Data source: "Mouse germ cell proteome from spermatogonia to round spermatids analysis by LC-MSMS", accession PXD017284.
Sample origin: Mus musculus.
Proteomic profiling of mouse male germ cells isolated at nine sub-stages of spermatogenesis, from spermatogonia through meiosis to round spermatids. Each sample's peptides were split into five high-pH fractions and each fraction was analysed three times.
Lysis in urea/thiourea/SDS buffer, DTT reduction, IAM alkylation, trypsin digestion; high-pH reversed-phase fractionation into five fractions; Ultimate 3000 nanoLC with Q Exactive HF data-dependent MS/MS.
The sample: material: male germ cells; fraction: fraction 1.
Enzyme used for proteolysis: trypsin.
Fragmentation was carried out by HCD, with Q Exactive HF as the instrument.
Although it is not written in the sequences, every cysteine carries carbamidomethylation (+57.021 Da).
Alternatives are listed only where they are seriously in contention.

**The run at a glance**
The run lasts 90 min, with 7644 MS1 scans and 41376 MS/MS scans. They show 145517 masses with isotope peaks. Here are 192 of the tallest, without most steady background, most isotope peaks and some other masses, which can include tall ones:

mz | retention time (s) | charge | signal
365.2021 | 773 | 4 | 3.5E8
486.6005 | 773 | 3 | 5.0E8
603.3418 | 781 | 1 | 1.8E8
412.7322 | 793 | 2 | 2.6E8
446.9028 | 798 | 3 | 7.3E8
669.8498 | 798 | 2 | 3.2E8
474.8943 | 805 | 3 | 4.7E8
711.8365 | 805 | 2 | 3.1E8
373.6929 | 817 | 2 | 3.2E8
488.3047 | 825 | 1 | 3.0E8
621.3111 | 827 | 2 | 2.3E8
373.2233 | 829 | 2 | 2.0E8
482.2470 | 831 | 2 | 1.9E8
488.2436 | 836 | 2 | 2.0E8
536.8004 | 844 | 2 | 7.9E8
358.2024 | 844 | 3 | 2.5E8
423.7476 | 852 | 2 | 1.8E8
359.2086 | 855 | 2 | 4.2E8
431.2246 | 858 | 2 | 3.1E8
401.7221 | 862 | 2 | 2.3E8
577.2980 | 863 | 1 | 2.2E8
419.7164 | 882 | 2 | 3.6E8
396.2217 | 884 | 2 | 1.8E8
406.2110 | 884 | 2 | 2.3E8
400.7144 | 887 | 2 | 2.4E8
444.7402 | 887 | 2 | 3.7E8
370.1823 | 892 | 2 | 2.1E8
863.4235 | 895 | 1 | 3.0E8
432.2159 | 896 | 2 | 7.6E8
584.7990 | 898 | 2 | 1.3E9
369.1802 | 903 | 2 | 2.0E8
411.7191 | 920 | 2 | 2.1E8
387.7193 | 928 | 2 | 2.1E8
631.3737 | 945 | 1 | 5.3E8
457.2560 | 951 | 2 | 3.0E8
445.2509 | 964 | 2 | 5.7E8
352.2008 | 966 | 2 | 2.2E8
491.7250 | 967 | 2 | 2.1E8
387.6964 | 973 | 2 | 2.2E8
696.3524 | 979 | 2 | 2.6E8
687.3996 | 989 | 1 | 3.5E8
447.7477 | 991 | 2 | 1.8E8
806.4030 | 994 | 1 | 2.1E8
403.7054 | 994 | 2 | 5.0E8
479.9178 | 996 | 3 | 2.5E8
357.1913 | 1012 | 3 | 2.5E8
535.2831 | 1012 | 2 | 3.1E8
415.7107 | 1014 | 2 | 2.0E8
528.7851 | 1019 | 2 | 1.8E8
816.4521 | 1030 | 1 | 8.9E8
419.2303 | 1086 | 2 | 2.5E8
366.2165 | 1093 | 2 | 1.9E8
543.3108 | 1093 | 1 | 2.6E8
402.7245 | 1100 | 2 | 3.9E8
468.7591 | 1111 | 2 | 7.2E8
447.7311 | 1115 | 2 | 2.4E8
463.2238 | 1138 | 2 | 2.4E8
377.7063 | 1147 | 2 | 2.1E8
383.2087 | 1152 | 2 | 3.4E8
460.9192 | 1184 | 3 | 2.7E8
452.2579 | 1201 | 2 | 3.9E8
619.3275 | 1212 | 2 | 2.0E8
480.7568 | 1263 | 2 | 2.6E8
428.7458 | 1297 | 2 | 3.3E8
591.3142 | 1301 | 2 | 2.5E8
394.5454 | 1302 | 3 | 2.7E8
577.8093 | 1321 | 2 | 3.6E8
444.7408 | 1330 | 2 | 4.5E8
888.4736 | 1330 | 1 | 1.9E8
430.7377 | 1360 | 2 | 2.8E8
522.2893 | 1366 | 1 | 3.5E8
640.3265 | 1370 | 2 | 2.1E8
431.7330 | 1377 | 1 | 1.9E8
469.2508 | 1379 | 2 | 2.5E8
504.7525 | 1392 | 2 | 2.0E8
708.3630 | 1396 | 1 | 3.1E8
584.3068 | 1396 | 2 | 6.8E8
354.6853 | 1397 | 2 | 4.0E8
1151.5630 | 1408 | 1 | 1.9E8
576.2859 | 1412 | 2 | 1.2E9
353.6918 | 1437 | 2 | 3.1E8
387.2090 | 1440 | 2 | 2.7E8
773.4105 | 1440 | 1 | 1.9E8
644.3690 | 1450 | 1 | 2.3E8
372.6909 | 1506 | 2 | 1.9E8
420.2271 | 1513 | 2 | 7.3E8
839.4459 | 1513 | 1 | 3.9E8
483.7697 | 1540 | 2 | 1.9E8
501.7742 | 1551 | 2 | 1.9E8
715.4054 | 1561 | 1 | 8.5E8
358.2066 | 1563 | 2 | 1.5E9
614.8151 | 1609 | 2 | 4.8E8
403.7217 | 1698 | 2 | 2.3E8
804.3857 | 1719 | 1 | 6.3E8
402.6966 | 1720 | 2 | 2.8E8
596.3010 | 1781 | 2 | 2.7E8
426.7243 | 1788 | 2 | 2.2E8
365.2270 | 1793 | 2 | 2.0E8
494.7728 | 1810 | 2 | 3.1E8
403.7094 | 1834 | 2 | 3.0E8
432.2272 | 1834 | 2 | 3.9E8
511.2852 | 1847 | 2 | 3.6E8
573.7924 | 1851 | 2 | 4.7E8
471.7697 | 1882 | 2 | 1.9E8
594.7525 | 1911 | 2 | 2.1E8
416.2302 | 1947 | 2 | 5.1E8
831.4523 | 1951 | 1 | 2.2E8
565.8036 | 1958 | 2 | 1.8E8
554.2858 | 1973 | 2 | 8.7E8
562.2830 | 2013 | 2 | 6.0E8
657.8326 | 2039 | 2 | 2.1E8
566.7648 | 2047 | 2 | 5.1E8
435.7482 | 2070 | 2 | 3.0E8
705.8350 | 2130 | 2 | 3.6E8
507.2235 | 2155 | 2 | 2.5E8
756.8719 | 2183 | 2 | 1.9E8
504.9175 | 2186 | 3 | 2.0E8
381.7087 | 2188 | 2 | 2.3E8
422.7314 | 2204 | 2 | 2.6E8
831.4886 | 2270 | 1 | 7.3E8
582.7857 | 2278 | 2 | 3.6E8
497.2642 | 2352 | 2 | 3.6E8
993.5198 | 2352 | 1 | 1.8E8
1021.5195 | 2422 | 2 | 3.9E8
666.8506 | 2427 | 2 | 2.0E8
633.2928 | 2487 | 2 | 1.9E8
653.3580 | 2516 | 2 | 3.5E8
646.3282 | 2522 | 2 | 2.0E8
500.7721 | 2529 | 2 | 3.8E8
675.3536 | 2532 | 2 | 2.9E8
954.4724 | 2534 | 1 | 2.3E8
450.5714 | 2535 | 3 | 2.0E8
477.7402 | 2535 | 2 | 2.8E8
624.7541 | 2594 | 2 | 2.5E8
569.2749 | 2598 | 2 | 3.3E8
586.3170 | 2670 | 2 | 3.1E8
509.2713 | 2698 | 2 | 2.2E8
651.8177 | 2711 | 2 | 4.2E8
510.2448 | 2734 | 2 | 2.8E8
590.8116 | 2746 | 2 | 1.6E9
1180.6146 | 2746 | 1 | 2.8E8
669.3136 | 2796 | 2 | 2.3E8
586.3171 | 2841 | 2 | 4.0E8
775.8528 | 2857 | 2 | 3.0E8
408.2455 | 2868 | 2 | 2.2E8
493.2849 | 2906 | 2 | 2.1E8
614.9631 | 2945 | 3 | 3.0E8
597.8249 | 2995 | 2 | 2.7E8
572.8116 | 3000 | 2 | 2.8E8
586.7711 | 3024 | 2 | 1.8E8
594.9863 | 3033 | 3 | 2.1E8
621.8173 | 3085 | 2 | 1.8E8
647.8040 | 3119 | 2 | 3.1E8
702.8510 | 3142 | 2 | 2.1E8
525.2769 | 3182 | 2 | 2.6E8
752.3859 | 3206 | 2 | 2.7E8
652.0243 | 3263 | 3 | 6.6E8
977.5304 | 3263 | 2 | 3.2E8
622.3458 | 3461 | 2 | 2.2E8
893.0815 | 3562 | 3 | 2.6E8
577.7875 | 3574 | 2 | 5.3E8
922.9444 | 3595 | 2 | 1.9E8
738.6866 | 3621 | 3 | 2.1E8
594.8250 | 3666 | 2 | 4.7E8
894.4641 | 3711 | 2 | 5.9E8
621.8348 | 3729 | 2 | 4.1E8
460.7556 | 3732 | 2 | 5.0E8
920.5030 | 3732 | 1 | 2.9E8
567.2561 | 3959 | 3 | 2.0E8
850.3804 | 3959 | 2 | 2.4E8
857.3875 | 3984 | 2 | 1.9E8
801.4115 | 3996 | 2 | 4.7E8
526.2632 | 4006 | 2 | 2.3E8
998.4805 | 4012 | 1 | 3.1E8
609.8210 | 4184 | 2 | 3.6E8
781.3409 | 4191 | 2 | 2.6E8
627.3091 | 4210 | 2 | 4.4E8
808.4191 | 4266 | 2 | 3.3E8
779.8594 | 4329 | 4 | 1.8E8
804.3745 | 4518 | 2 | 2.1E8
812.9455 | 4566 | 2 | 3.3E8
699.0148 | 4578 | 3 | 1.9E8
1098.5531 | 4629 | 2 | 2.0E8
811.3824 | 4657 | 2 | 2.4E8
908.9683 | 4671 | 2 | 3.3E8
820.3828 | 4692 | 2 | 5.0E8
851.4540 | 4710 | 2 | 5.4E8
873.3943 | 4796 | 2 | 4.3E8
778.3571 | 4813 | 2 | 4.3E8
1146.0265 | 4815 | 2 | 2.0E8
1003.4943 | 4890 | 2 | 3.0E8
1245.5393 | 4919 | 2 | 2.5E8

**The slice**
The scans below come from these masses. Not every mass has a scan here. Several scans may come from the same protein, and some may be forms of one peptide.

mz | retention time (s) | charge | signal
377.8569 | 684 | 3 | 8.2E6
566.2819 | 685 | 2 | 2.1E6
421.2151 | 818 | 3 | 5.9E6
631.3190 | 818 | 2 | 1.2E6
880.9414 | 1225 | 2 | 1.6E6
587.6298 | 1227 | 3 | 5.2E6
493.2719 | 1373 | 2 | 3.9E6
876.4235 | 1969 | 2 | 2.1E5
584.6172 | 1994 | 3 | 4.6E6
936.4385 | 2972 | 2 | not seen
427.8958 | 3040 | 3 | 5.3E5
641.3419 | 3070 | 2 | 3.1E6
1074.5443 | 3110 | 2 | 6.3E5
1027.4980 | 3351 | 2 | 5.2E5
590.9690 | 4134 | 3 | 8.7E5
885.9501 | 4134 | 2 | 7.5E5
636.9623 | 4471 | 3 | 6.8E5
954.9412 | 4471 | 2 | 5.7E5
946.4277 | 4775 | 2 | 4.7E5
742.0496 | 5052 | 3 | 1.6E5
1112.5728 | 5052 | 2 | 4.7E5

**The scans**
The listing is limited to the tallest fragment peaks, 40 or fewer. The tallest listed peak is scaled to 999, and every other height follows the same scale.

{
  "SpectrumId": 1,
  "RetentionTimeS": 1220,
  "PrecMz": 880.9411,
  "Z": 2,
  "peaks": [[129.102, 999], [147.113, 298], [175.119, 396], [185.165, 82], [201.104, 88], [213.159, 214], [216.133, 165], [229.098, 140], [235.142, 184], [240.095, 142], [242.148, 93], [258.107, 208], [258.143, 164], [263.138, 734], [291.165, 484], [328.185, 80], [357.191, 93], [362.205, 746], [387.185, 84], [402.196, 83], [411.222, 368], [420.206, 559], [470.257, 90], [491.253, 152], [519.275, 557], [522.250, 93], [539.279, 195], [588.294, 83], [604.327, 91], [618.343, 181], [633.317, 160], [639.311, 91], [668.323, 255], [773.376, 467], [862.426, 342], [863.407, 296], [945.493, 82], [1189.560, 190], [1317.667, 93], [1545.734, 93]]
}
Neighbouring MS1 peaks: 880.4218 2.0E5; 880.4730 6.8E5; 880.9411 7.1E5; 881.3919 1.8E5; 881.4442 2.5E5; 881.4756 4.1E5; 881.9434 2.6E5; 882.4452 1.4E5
Candidate: SKPMKEDNNLSLQEK
Match confidence: 90%
Fragment assignments: 129.10 = y1-H2O | 147.11 = y1 | 216.13 = b2 | 258.14 = y2-H2O | 387.19 = y3-NH3 | 522.25 = y9-NH3++ | 604.33 = y5 | 773.38 = y13++ | 945.49 = y8 | 1189.56 = y10 | 1317.67 = y11 | 1545.73 = y13

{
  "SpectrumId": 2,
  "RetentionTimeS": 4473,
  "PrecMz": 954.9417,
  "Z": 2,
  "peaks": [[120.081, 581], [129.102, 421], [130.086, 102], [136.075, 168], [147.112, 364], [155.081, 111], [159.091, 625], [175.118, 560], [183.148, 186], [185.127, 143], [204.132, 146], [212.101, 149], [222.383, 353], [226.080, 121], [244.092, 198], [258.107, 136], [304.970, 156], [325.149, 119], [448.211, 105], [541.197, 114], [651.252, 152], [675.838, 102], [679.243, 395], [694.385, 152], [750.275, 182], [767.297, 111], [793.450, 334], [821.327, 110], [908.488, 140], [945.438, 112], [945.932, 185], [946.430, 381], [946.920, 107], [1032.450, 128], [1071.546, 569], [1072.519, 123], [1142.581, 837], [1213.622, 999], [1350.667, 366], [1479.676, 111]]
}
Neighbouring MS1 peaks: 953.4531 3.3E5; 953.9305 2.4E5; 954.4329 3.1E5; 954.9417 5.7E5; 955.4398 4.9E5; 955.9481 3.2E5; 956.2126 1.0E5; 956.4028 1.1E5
Candidate: QDWEHAAYDVSFATIR
Match confidence: 99%
Fragment assignments: 120.08 = immonium F | 136.08 = immonium Y | 159.09 = immonium W | 175.12 = y1 | 226.08 = b2-H2O | 244.09 = b2 | 541.20 = b4-H2O | 675.84 = y12++ | 679.24 = b5-NH3 | 694.39 = y6 | 750.28 = b6-NH3 | 767.30 = b6 | 793.45 = y7 | 821.33 = b7-NH3 | 908.49 = y8 | 945.93 = p-H2O++ | 946.43 = p-NH3++ | 1071.55 = y9 | 1142.58 = y10 | 1213.62 = y11 | 1350.67 = y12

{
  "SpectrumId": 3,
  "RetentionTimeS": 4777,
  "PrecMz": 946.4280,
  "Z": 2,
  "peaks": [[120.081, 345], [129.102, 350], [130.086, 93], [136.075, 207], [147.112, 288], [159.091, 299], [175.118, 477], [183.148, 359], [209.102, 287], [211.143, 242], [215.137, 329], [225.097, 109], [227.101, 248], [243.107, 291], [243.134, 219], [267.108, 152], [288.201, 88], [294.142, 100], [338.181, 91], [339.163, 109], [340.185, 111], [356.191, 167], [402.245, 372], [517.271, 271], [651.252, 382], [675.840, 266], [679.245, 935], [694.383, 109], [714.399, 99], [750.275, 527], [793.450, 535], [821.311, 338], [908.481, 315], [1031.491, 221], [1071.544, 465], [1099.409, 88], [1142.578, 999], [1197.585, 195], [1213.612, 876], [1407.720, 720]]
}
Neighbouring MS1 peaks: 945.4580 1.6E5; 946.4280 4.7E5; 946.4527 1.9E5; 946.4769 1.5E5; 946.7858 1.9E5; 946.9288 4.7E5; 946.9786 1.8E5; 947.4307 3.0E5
Against scan 2, this peptide measures about 17.03 Da lighter. Recurring here: that scan's y1, y6, y7, y8, y9, y10, y11 and y12++. Moved by the same mass: that scan's b6 to 750.28.
Candidate: [Gln->pyro-Glu]-QDWEHAAYDVSFATIR
Match confidence: 99%
Fragment assignments: 120.08 = immonium F | 136.08 = immonium Y | 159.09 = immonium W | 175.12 = y1 | 209.10 = int. HA | 215.14 = int. TI | 267.11 = int. EH | 288.20 = y2 | 651.25 = a5 | 675.84 = y12++ | 679.25 = b5 | 694.38 = y6 | 750.28 = b6 | 793.45 = y7 | 821.31 = b7 | 908.48 = y8 | 1071.54 = y9 | 1099.41 = b9 | 1142.58 = y10 | 1213.61 = y11

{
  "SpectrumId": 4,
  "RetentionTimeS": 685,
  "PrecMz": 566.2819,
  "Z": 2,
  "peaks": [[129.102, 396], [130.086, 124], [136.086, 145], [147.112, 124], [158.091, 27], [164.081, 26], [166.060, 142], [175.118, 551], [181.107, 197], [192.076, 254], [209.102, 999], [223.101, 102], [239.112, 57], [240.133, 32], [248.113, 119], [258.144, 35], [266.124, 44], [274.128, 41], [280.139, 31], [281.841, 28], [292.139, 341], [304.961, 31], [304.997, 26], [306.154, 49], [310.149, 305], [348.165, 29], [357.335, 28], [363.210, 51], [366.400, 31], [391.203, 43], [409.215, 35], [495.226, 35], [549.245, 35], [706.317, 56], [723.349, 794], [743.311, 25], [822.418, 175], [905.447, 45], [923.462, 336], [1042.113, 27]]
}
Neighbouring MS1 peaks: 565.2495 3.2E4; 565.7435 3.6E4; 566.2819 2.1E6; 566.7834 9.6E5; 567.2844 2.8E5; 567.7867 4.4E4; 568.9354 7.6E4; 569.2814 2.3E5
Candidate: AHTVPAHQDR
Match confidence: 90%
Fragment assignments: 158.09 = y1-NH3 | 175.12 = y1 | 181.11 = a2 | 209.10 = b2 | 239.11 = int. HT | 266.12 = int. HQ | 292.14 = b3-H2O | 306.15 = int. PAH | 310.15 = b3 | 391.20 = b4-H2O | 409.22 = b4 | 706.32 = y6-NH3 | 723.35 = y6 | 822.42 = y7 | 905.45 = y8-H2O | 923.46 = y8

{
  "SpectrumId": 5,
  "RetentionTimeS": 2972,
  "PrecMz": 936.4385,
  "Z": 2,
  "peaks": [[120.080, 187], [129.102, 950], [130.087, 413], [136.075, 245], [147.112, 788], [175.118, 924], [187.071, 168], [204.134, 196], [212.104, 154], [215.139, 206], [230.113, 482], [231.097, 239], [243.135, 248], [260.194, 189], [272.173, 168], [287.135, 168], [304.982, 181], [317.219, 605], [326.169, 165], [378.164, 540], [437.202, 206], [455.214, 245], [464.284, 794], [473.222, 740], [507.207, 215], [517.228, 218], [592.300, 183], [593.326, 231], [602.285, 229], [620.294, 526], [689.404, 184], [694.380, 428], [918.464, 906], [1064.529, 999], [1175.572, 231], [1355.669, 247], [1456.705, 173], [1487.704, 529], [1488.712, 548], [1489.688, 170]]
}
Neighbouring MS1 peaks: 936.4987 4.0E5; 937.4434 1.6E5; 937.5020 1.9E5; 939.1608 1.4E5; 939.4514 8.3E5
Candidate: ADTQTYQPYN[Deamidated]KDWIK
Match confidence: 95%
Fragment assignments: 129.10 = y1-H2O | 130.09 = y1-NH3 | 136.08 = immonium Y | 147.11 = y1 | 187.07 = b2 | 260.19 = y2 | 517.23 = b5 | 689.40 = y5 | 1064.53 = y8 | 1175.57 = y9-NH3 | 1355.67 = y10 | 1456.71 = y11

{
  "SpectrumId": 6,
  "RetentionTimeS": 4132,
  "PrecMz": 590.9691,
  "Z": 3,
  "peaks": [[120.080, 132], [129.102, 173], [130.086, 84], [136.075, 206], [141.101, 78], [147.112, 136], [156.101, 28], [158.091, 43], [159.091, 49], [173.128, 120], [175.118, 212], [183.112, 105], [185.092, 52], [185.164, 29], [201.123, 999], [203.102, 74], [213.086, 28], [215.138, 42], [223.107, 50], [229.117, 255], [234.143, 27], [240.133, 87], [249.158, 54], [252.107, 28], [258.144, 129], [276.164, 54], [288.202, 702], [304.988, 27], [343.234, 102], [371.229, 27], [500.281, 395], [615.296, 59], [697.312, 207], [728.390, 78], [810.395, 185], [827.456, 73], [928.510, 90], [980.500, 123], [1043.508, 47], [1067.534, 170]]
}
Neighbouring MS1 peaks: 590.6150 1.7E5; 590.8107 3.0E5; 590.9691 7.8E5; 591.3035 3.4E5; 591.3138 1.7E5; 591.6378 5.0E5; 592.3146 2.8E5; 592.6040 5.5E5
Candidate: DLLSYNHTVLDPDLR
Match confidence: 99%
Fragment assignments: 136.08 = immonium Y | 158.09 = y1-NH3 | 175.12 = y1 | 185.09 = int. DP-CO | 201.12 = a2 | 213.09 = int. DP | 229.12 = b2 | 252.11 = int. NH | 288.20 = y2 | 500.28 = y4 | 728.39 = y6 | 827.46 = y7 | 928.51 = y8 | 1043.51 = b9

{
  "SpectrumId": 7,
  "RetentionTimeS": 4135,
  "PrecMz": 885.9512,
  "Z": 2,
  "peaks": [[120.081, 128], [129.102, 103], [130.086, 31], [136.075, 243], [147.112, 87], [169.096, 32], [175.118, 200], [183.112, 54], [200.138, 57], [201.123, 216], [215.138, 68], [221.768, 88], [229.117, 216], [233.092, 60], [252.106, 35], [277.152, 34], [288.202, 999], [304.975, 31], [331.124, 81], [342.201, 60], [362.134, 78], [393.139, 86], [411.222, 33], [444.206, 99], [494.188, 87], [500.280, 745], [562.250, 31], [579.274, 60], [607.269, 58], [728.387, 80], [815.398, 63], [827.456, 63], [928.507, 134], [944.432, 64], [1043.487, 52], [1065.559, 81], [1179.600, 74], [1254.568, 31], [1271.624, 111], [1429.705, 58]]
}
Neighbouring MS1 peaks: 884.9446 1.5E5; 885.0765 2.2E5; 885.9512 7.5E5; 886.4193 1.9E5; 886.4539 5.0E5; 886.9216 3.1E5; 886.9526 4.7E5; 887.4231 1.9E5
Same neutral mass as scan 6, at another charge and at about the same time. Recurring here: scan 6's b2, y1, y2, y4, y6, y7 and y8.
Candidate: DLLSYNHTVLDPDLR
Match confidence: 99%
Fragment assignments: 136.08 = immonium Y | 175.12 = y1 | 201.12 = a2 | 229.12 = b2 | 252.11 = int. NH | 288.20 = y2 | 342.20 = b3 | 411.22 = b4-H2O | 500.28 = y4 | 728.39 = y6 | 827.46 = y7 | 928.51 = y8 | 944.43 = b8 | 1065.56 = y9 | 1179.60 = y10 | 1271.62 = b11 | 1429.71 = y12

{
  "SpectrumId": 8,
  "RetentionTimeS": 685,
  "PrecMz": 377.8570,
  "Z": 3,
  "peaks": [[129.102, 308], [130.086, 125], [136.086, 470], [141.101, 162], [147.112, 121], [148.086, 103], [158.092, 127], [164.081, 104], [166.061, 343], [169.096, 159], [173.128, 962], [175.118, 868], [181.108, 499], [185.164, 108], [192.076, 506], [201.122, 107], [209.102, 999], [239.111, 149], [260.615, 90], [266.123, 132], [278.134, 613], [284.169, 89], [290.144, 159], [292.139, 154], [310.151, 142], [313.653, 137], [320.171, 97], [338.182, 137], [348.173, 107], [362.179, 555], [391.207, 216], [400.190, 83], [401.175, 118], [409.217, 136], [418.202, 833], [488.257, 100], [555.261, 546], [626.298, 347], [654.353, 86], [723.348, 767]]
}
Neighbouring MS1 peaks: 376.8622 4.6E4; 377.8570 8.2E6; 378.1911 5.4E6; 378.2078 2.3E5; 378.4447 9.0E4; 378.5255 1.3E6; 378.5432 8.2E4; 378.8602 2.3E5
Same neutral mass as scan 4, in a different charge state and at about the same time. The peaks in common include that scan's b2, b3, b4, y1 and y6.
Candidate: AHTVPAHQDR
Match confidence: 99%
Fragment assignments: 141.10 = int. PA-CO | 158.09 = y1-NH3 | 169.10 = int. PA | 173.13 = int. TV-CO | 175.12 = y1 | 181.11 = a2 | 201.12 = int. TV | 209.10 = b2 | 239.11 = int. HT | 266.12 = int. HQ | 278.13 = y4++ | 290.14 = y2 | 292.14 = b3-H2O | 310.15 = b3 | 313.65 = y5++ | 320.17 = int. HTV-H2O | 338.18 = int. HTV | 362.18 = y6++ | 391.21 = b4-H2O | 400.19 = y3-H2O | 401.18 = y3-NH3 | 409.22 = b4 | 418.20 = y3 | 488.26 = b5-H2O | 555.26 = y4 | 626.30 = y5 | 723.35 = y6

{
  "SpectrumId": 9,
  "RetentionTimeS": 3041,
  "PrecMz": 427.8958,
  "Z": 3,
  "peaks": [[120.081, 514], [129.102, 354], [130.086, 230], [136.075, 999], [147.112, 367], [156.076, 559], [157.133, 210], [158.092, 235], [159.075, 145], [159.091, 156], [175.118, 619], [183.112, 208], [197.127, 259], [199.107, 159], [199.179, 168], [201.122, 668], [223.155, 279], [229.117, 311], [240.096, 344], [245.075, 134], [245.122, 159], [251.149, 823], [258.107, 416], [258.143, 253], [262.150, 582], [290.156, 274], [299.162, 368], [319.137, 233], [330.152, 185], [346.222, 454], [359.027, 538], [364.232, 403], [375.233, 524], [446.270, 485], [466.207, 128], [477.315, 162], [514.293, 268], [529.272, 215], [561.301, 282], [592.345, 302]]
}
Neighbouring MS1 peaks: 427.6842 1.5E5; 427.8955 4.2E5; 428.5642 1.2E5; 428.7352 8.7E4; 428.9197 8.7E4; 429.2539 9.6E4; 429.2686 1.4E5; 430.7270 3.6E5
Candidate: HLLLDEDALSR
Match confidence: 99%
Fragment assignments: 158.09 = y1-NH3 | 175.12 = y1 | 223.16 = a2 | 245.12 = y2-NH3 | 251.15 = b2 | 262.15 = y2 | 346.22 = b3-H2O | 364.23 = b3 | 375.23 = y3 | 446.27 = y4 | 477.32 = b4 | 561.30 = y5 | 592.35 = b5

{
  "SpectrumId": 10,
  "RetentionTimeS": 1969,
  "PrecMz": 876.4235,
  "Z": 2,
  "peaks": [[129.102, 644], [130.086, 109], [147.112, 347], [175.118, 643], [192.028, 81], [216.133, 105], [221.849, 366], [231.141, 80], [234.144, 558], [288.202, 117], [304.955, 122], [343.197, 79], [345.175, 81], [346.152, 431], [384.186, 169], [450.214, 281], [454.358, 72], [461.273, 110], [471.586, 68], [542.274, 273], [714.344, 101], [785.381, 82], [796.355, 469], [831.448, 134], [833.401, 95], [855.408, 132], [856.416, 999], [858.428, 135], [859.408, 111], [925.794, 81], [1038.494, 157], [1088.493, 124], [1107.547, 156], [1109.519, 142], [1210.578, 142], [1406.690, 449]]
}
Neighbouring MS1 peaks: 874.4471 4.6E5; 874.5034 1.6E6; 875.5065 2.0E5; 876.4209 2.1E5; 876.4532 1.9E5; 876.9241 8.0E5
Candidate: KGCPVTAATSDLTSESK
Match confidence: 99%
Fragment assignments: 129.10 = y1-H2O | 130.09 = y1-NH3 | 147.11 = y1 | 216.13 = y2-H2O | 234.14 = y2 | 343.20 = int. VTAA | 345.18 = y3-H2O | 346.15 = b3 | 450.21 = y4 | 542.27 = b5 | 714.34 = b7 | 785.38 = b8 | 1038.49 = y10 | 1088.49 = b11 | 1109.52 = y11 | 1210.58 = y12 | 1406.69 = y14

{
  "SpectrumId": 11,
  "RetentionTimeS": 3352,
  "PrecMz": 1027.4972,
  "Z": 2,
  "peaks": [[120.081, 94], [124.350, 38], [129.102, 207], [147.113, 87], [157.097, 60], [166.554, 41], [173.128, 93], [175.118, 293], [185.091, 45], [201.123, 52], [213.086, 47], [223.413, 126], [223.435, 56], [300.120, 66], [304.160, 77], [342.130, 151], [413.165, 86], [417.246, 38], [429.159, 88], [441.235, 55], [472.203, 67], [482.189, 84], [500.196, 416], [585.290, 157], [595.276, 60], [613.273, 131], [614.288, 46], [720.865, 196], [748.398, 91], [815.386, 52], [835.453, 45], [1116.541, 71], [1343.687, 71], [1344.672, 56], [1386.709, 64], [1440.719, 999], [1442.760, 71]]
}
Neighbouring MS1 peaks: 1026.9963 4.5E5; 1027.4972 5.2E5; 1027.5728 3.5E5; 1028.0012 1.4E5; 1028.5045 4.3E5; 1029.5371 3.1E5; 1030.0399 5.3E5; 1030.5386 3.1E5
Candidate: SPDEALPGGLGSHSPYALER picked at isotope +1
Match confidence: 99%
Fragment assignments: 157.10 = a2 | 175.12 = y1 | 185.09 = b2 | 213.09 = int. PD | 300.12 = b3 | 304.16 = y2 | 342.13 = int. PDE | 413.17 = int. PDEA | 417.25 = y3 | 429.16 = b4 | 472.20 = a5 | 482.19 = b5-H2O | 500.20 = b5 | 585.29 = a6 | 595.28 = b6-H2O | 613.27 = b6 | 720.87 = y14++ | 748.40 = y6 | 1116.54 = y10 | 1343.69 = y13 | 1440.72 = y14

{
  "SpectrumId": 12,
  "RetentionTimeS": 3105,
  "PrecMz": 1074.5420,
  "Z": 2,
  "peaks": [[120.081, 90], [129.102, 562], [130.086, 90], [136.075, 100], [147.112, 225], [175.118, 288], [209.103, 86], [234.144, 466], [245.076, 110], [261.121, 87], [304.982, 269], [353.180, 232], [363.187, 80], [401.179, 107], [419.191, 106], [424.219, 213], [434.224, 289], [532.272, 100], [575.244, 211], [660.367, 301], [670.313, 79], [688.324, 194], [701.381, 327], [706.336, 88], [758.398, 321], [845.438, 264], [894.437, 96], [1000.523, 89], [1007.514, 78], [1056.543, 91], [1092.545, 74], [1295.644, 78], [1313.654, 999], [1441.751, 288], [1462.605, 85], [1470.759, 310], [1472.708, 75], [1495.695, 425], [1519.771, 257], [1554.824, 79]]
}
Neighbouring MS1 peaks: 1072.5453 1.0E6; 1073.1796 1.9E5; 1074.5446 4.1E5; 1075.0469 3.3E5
Candidate: SSPYGTLKPEEISGPGLAESK picked at isotope +1
Match confidence: 99%
Fragment assignments: 129.10 = y1-H2O | 130.09 = y1-NH3 | 136.08 = immonium Y | 147.11 = y1 | 234.14 = y2 | 261.12 = int. PY | 363.19 = y3 | 419.19 = int. PYGT | 434.22 = y4 | 532.27 = int. PYGTL | 575.24 = b6-H2O | 660.37 = int. PYGTLK | 688.32 = b7-H2O | 701.38 = y7 | 706.34 = b7 | 758.40 = y8 | 845.44 = y9 | 1295.64 = y13-H2O | 1313.65 = y13 | 1441.75 = y14 | 1554.82 = y15

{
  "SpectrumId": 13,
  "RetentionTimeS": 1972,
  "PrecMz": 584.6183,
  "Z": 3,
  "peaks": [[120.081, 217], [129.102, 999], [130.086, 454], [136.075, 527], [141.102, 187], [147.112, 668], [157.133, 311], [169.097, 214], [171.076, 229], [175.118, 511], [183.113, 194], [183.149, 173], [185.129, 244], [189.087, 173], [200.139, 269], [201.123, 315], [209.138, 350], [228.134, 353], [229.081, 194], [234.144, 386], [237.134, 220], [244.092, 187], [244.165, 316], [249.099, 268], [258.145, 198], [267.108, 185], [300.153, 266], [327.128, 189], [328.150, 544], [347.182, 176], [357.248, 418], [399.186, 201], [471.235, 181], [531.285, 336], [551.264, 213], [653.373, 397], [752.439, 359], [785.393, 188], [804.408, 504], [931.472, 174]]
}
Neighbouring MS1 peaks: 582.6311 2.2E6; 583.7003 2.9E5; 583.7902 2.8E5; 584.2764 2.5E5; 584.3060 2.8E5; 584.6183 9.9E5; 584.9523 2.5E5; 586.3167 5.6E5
Same neutral mass as scan 10, in a different charge state and at about the same time. The peaks in common include scan 10's b8, y1 and y2.
Candidate: KGCPVTAATSDLTSESK
Match confidence: 90%
Fragment assignments: 129.10 = y1-H2O | 130.09 = y1-NH3 | 147.11 = y1 | 169.10 = b2-NH3 | 234.14 = y2 | 328.15 = b3-H2O | 551.26 = y5 | 785.39 = b8

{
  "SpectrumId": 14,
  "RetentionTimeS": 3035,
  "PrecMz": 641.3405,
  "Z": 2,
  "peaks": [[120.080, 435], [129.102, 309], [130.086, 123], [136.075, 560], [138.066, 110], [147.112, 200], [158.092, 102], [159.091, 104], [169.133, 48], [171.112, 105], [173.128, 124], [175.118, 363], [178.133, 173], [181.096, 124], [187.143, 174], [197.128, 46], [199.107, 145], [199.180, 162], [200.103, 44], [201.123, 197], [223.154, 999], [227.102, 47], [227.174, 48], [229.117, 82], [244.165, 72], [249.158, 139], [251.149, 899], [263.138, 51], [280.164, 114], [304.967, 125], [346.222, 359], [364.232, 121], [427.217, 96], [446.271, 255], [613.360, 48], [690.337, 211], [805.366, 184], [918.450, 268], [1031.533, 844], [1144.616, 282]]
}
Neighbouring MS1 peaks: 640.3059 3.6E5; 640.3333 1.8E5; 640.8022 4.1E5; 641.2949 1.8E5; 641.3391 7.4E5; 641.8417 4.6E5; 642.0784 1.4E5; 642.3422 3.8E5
The same neutral mass as scan 9, in a different charge state and at about the same time. The peaks in common include scan 9's b2, b3, y1 and y4.
Candidate: HLLLDEDALSR
Match confidence: 99%
Fragment assignments: 158.09 = y1-NH3 | 173.13 = int. LS-CO | 175.12 = y1 | 199.18 = int. LL-CO | 201.12 = int. LS | 223.15 = a2 | 227.17 = int. LL | 229.12 = int. LD | 251.15 = b2 | 346.22 = b3-H2O | 364.23 = b3 | 446.27 = y4 | 690.34 = y6 | 805.37 = y7 | 918.45 = y8 | 1031.53 = y9 | 1144.62 = y10

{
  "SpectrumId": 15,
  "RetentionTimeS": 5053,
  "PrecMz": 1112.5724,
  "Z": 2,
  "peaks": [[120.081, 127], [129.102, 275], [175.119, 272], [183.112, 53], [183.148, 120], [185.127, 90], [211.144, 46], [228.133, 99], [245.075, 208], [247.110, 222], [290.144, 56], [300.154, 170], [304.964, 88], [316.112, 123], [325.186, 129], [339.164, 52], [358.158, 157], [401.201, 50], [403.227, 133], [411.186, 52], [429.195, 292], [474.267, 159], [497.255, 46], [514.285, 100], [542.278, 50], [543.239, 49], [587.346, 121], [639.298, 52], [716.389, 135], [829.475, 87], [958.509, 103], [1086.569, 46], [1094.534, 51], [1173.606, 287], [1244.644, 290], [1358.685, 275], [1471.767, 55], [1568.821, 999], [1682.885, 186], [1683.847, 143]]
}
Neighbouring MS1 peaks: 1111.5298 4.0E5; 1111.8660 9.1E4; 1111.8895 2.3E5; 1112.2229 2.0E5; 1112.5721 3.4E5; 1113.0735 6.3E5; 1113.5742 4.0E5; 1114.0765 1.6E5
Candidate: LADELNPLNASQEIELALDR
Match confidence: 99%
Fragment assignments: 175.12 = y1 | 183.15 = int. PL-CO | 185.13 = b2 | 211.14 = int. PL | 228.13 = int. LN | 245.08 = int. DE | 290.14 = y2 | 300.15 = b3 | 316.11 = int. ADE | 325.19 = int. LNP | 358.16 = int. DEL | 401.20 = a4 | 403.23 = y3 | 411.19 = b4-H2O | 429.20 = b4 | 474.27 = y4 | 514.29 = a5 | 542.28 = b5 | 587.35 = y5 | 639.30 = b6-NH3 | 716.39 = y6 | 829.48 = y7 | 958.51 = y8 | 1086.57 = y9 | 1173.61 = y10 | 1244.64 = y11 | 1358.69 = y12 | 1471.77 = y13 | 1568.82 = y14

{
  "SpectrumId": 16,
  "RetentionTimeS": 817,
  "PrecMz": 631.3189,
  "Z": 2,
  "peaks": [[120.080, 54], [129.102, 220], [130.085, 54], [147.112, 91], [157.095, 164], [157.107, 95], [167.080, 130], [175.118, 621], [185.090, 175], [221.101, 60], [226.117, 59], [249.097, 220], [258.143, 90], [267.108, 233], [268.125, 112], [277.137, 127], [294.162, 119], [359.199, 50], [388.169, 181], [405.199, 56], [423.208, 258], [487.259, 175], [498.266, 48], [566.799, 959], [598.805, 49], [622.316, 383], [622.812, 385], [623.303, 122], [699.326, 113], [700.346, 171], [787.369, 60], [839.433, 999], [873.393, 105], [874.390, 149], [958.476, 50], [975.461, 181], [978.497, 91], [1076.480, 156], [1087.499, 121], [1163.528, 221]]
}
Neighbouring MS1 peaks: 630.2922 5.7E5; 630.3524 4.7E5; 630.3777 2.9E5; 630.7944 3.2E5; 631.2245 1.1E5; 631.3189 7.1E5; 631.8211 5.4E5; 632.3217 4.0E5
Candidate: EHRPGPIGNER
Match confidence: 99%
Fragment assignments: 157.11 = y1-H2O | 175.12 = y1 | 249.10 = b2-H2O | 267.11 = b2 | 405.20 = b3-H2O | 423.21 = b3 | 498.27 = y9++ | 566.80 = y10++ | 622.32 = p-H2O++ | 622.81 = p-NH3++ | 839.43 = y8 | 958.48 = b9

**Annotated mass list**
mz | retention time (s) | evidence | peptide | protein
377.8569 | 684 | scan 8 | AHTVPAHQDR | Hccs
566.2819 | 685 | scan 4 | AHTVPAHQDR | Hccs
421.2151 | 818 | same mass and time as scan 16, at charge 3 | EHRPGPIGNER | Prrc2b
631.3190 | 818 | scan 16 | EHRPGPIGNER | Prrc2b
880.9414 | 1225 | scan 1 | SKPMKEDNNLSLQEK | Iqgap1
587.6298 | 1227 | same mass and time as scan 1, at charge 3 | SKPMKEDNNLSLQEK | Iqgap1
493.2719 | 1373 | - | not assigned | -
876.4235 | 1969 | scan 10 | KGCPVTAATSDLTSESK | Hccs
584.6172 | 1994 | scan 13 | KGCPVTAATSDLTSESK | Hccs
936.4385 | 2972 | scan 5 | ADTQTYQPYN[Deamidated]KDWIK | Erh
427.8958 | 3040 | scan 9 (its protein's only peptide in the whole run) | HLLLDEDALSR | Pex6 (rests on one peptide)
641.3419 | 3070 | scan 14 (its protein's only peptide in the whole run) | HLLLDEDALSR | Pex6 (rests on one peptide)
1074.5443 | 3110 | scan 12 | SSPYGTLKPEEISGPGLAESK picked at isotope +1 | Prrc2b
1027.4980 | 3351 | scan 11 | SPDEALPGGLGSHSPYALER picked at isotope +1 | Prrc2b
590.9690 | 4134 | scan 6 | DLLSYNHTVLDPDLR | Sdad1
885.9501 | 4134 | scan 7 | DLLSYNHTVLDPDLR | Sdad1
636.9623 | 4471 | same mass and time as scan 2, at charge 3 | QDWEHAAYDVSFATIR | Stat1
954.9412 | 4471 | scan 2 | QDWEHAAYDVSFATIR | Stat1
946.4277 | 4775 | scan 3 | [Gln->pyro-Glu]-QDWEHAAYDVSFATIR | Stat1
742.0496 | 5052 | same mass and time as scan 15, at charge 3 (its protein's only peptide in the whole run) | LADELNPLNASQEIELALDR | Ints15 (rests on one peptide)
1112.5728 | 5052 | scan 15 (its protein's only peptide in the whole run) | LADELNPLNASQEIELALDR | Ints15 (rests on one peptide)

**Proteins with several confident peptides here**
- Scans 4, 8, 10 and 13: 2 peptides of Holocytochrome c-type synthase (Hccs, P53702). These scans cover residues 37-63 of its 272 residues.
- Scans 11, 12 and 16: 3 peptides of Protein PRRC2B (Prrc2b, Q7TPM1). These scans cover residues 793-812, 1006-1026 and 1052-1062 of its 1486 residues.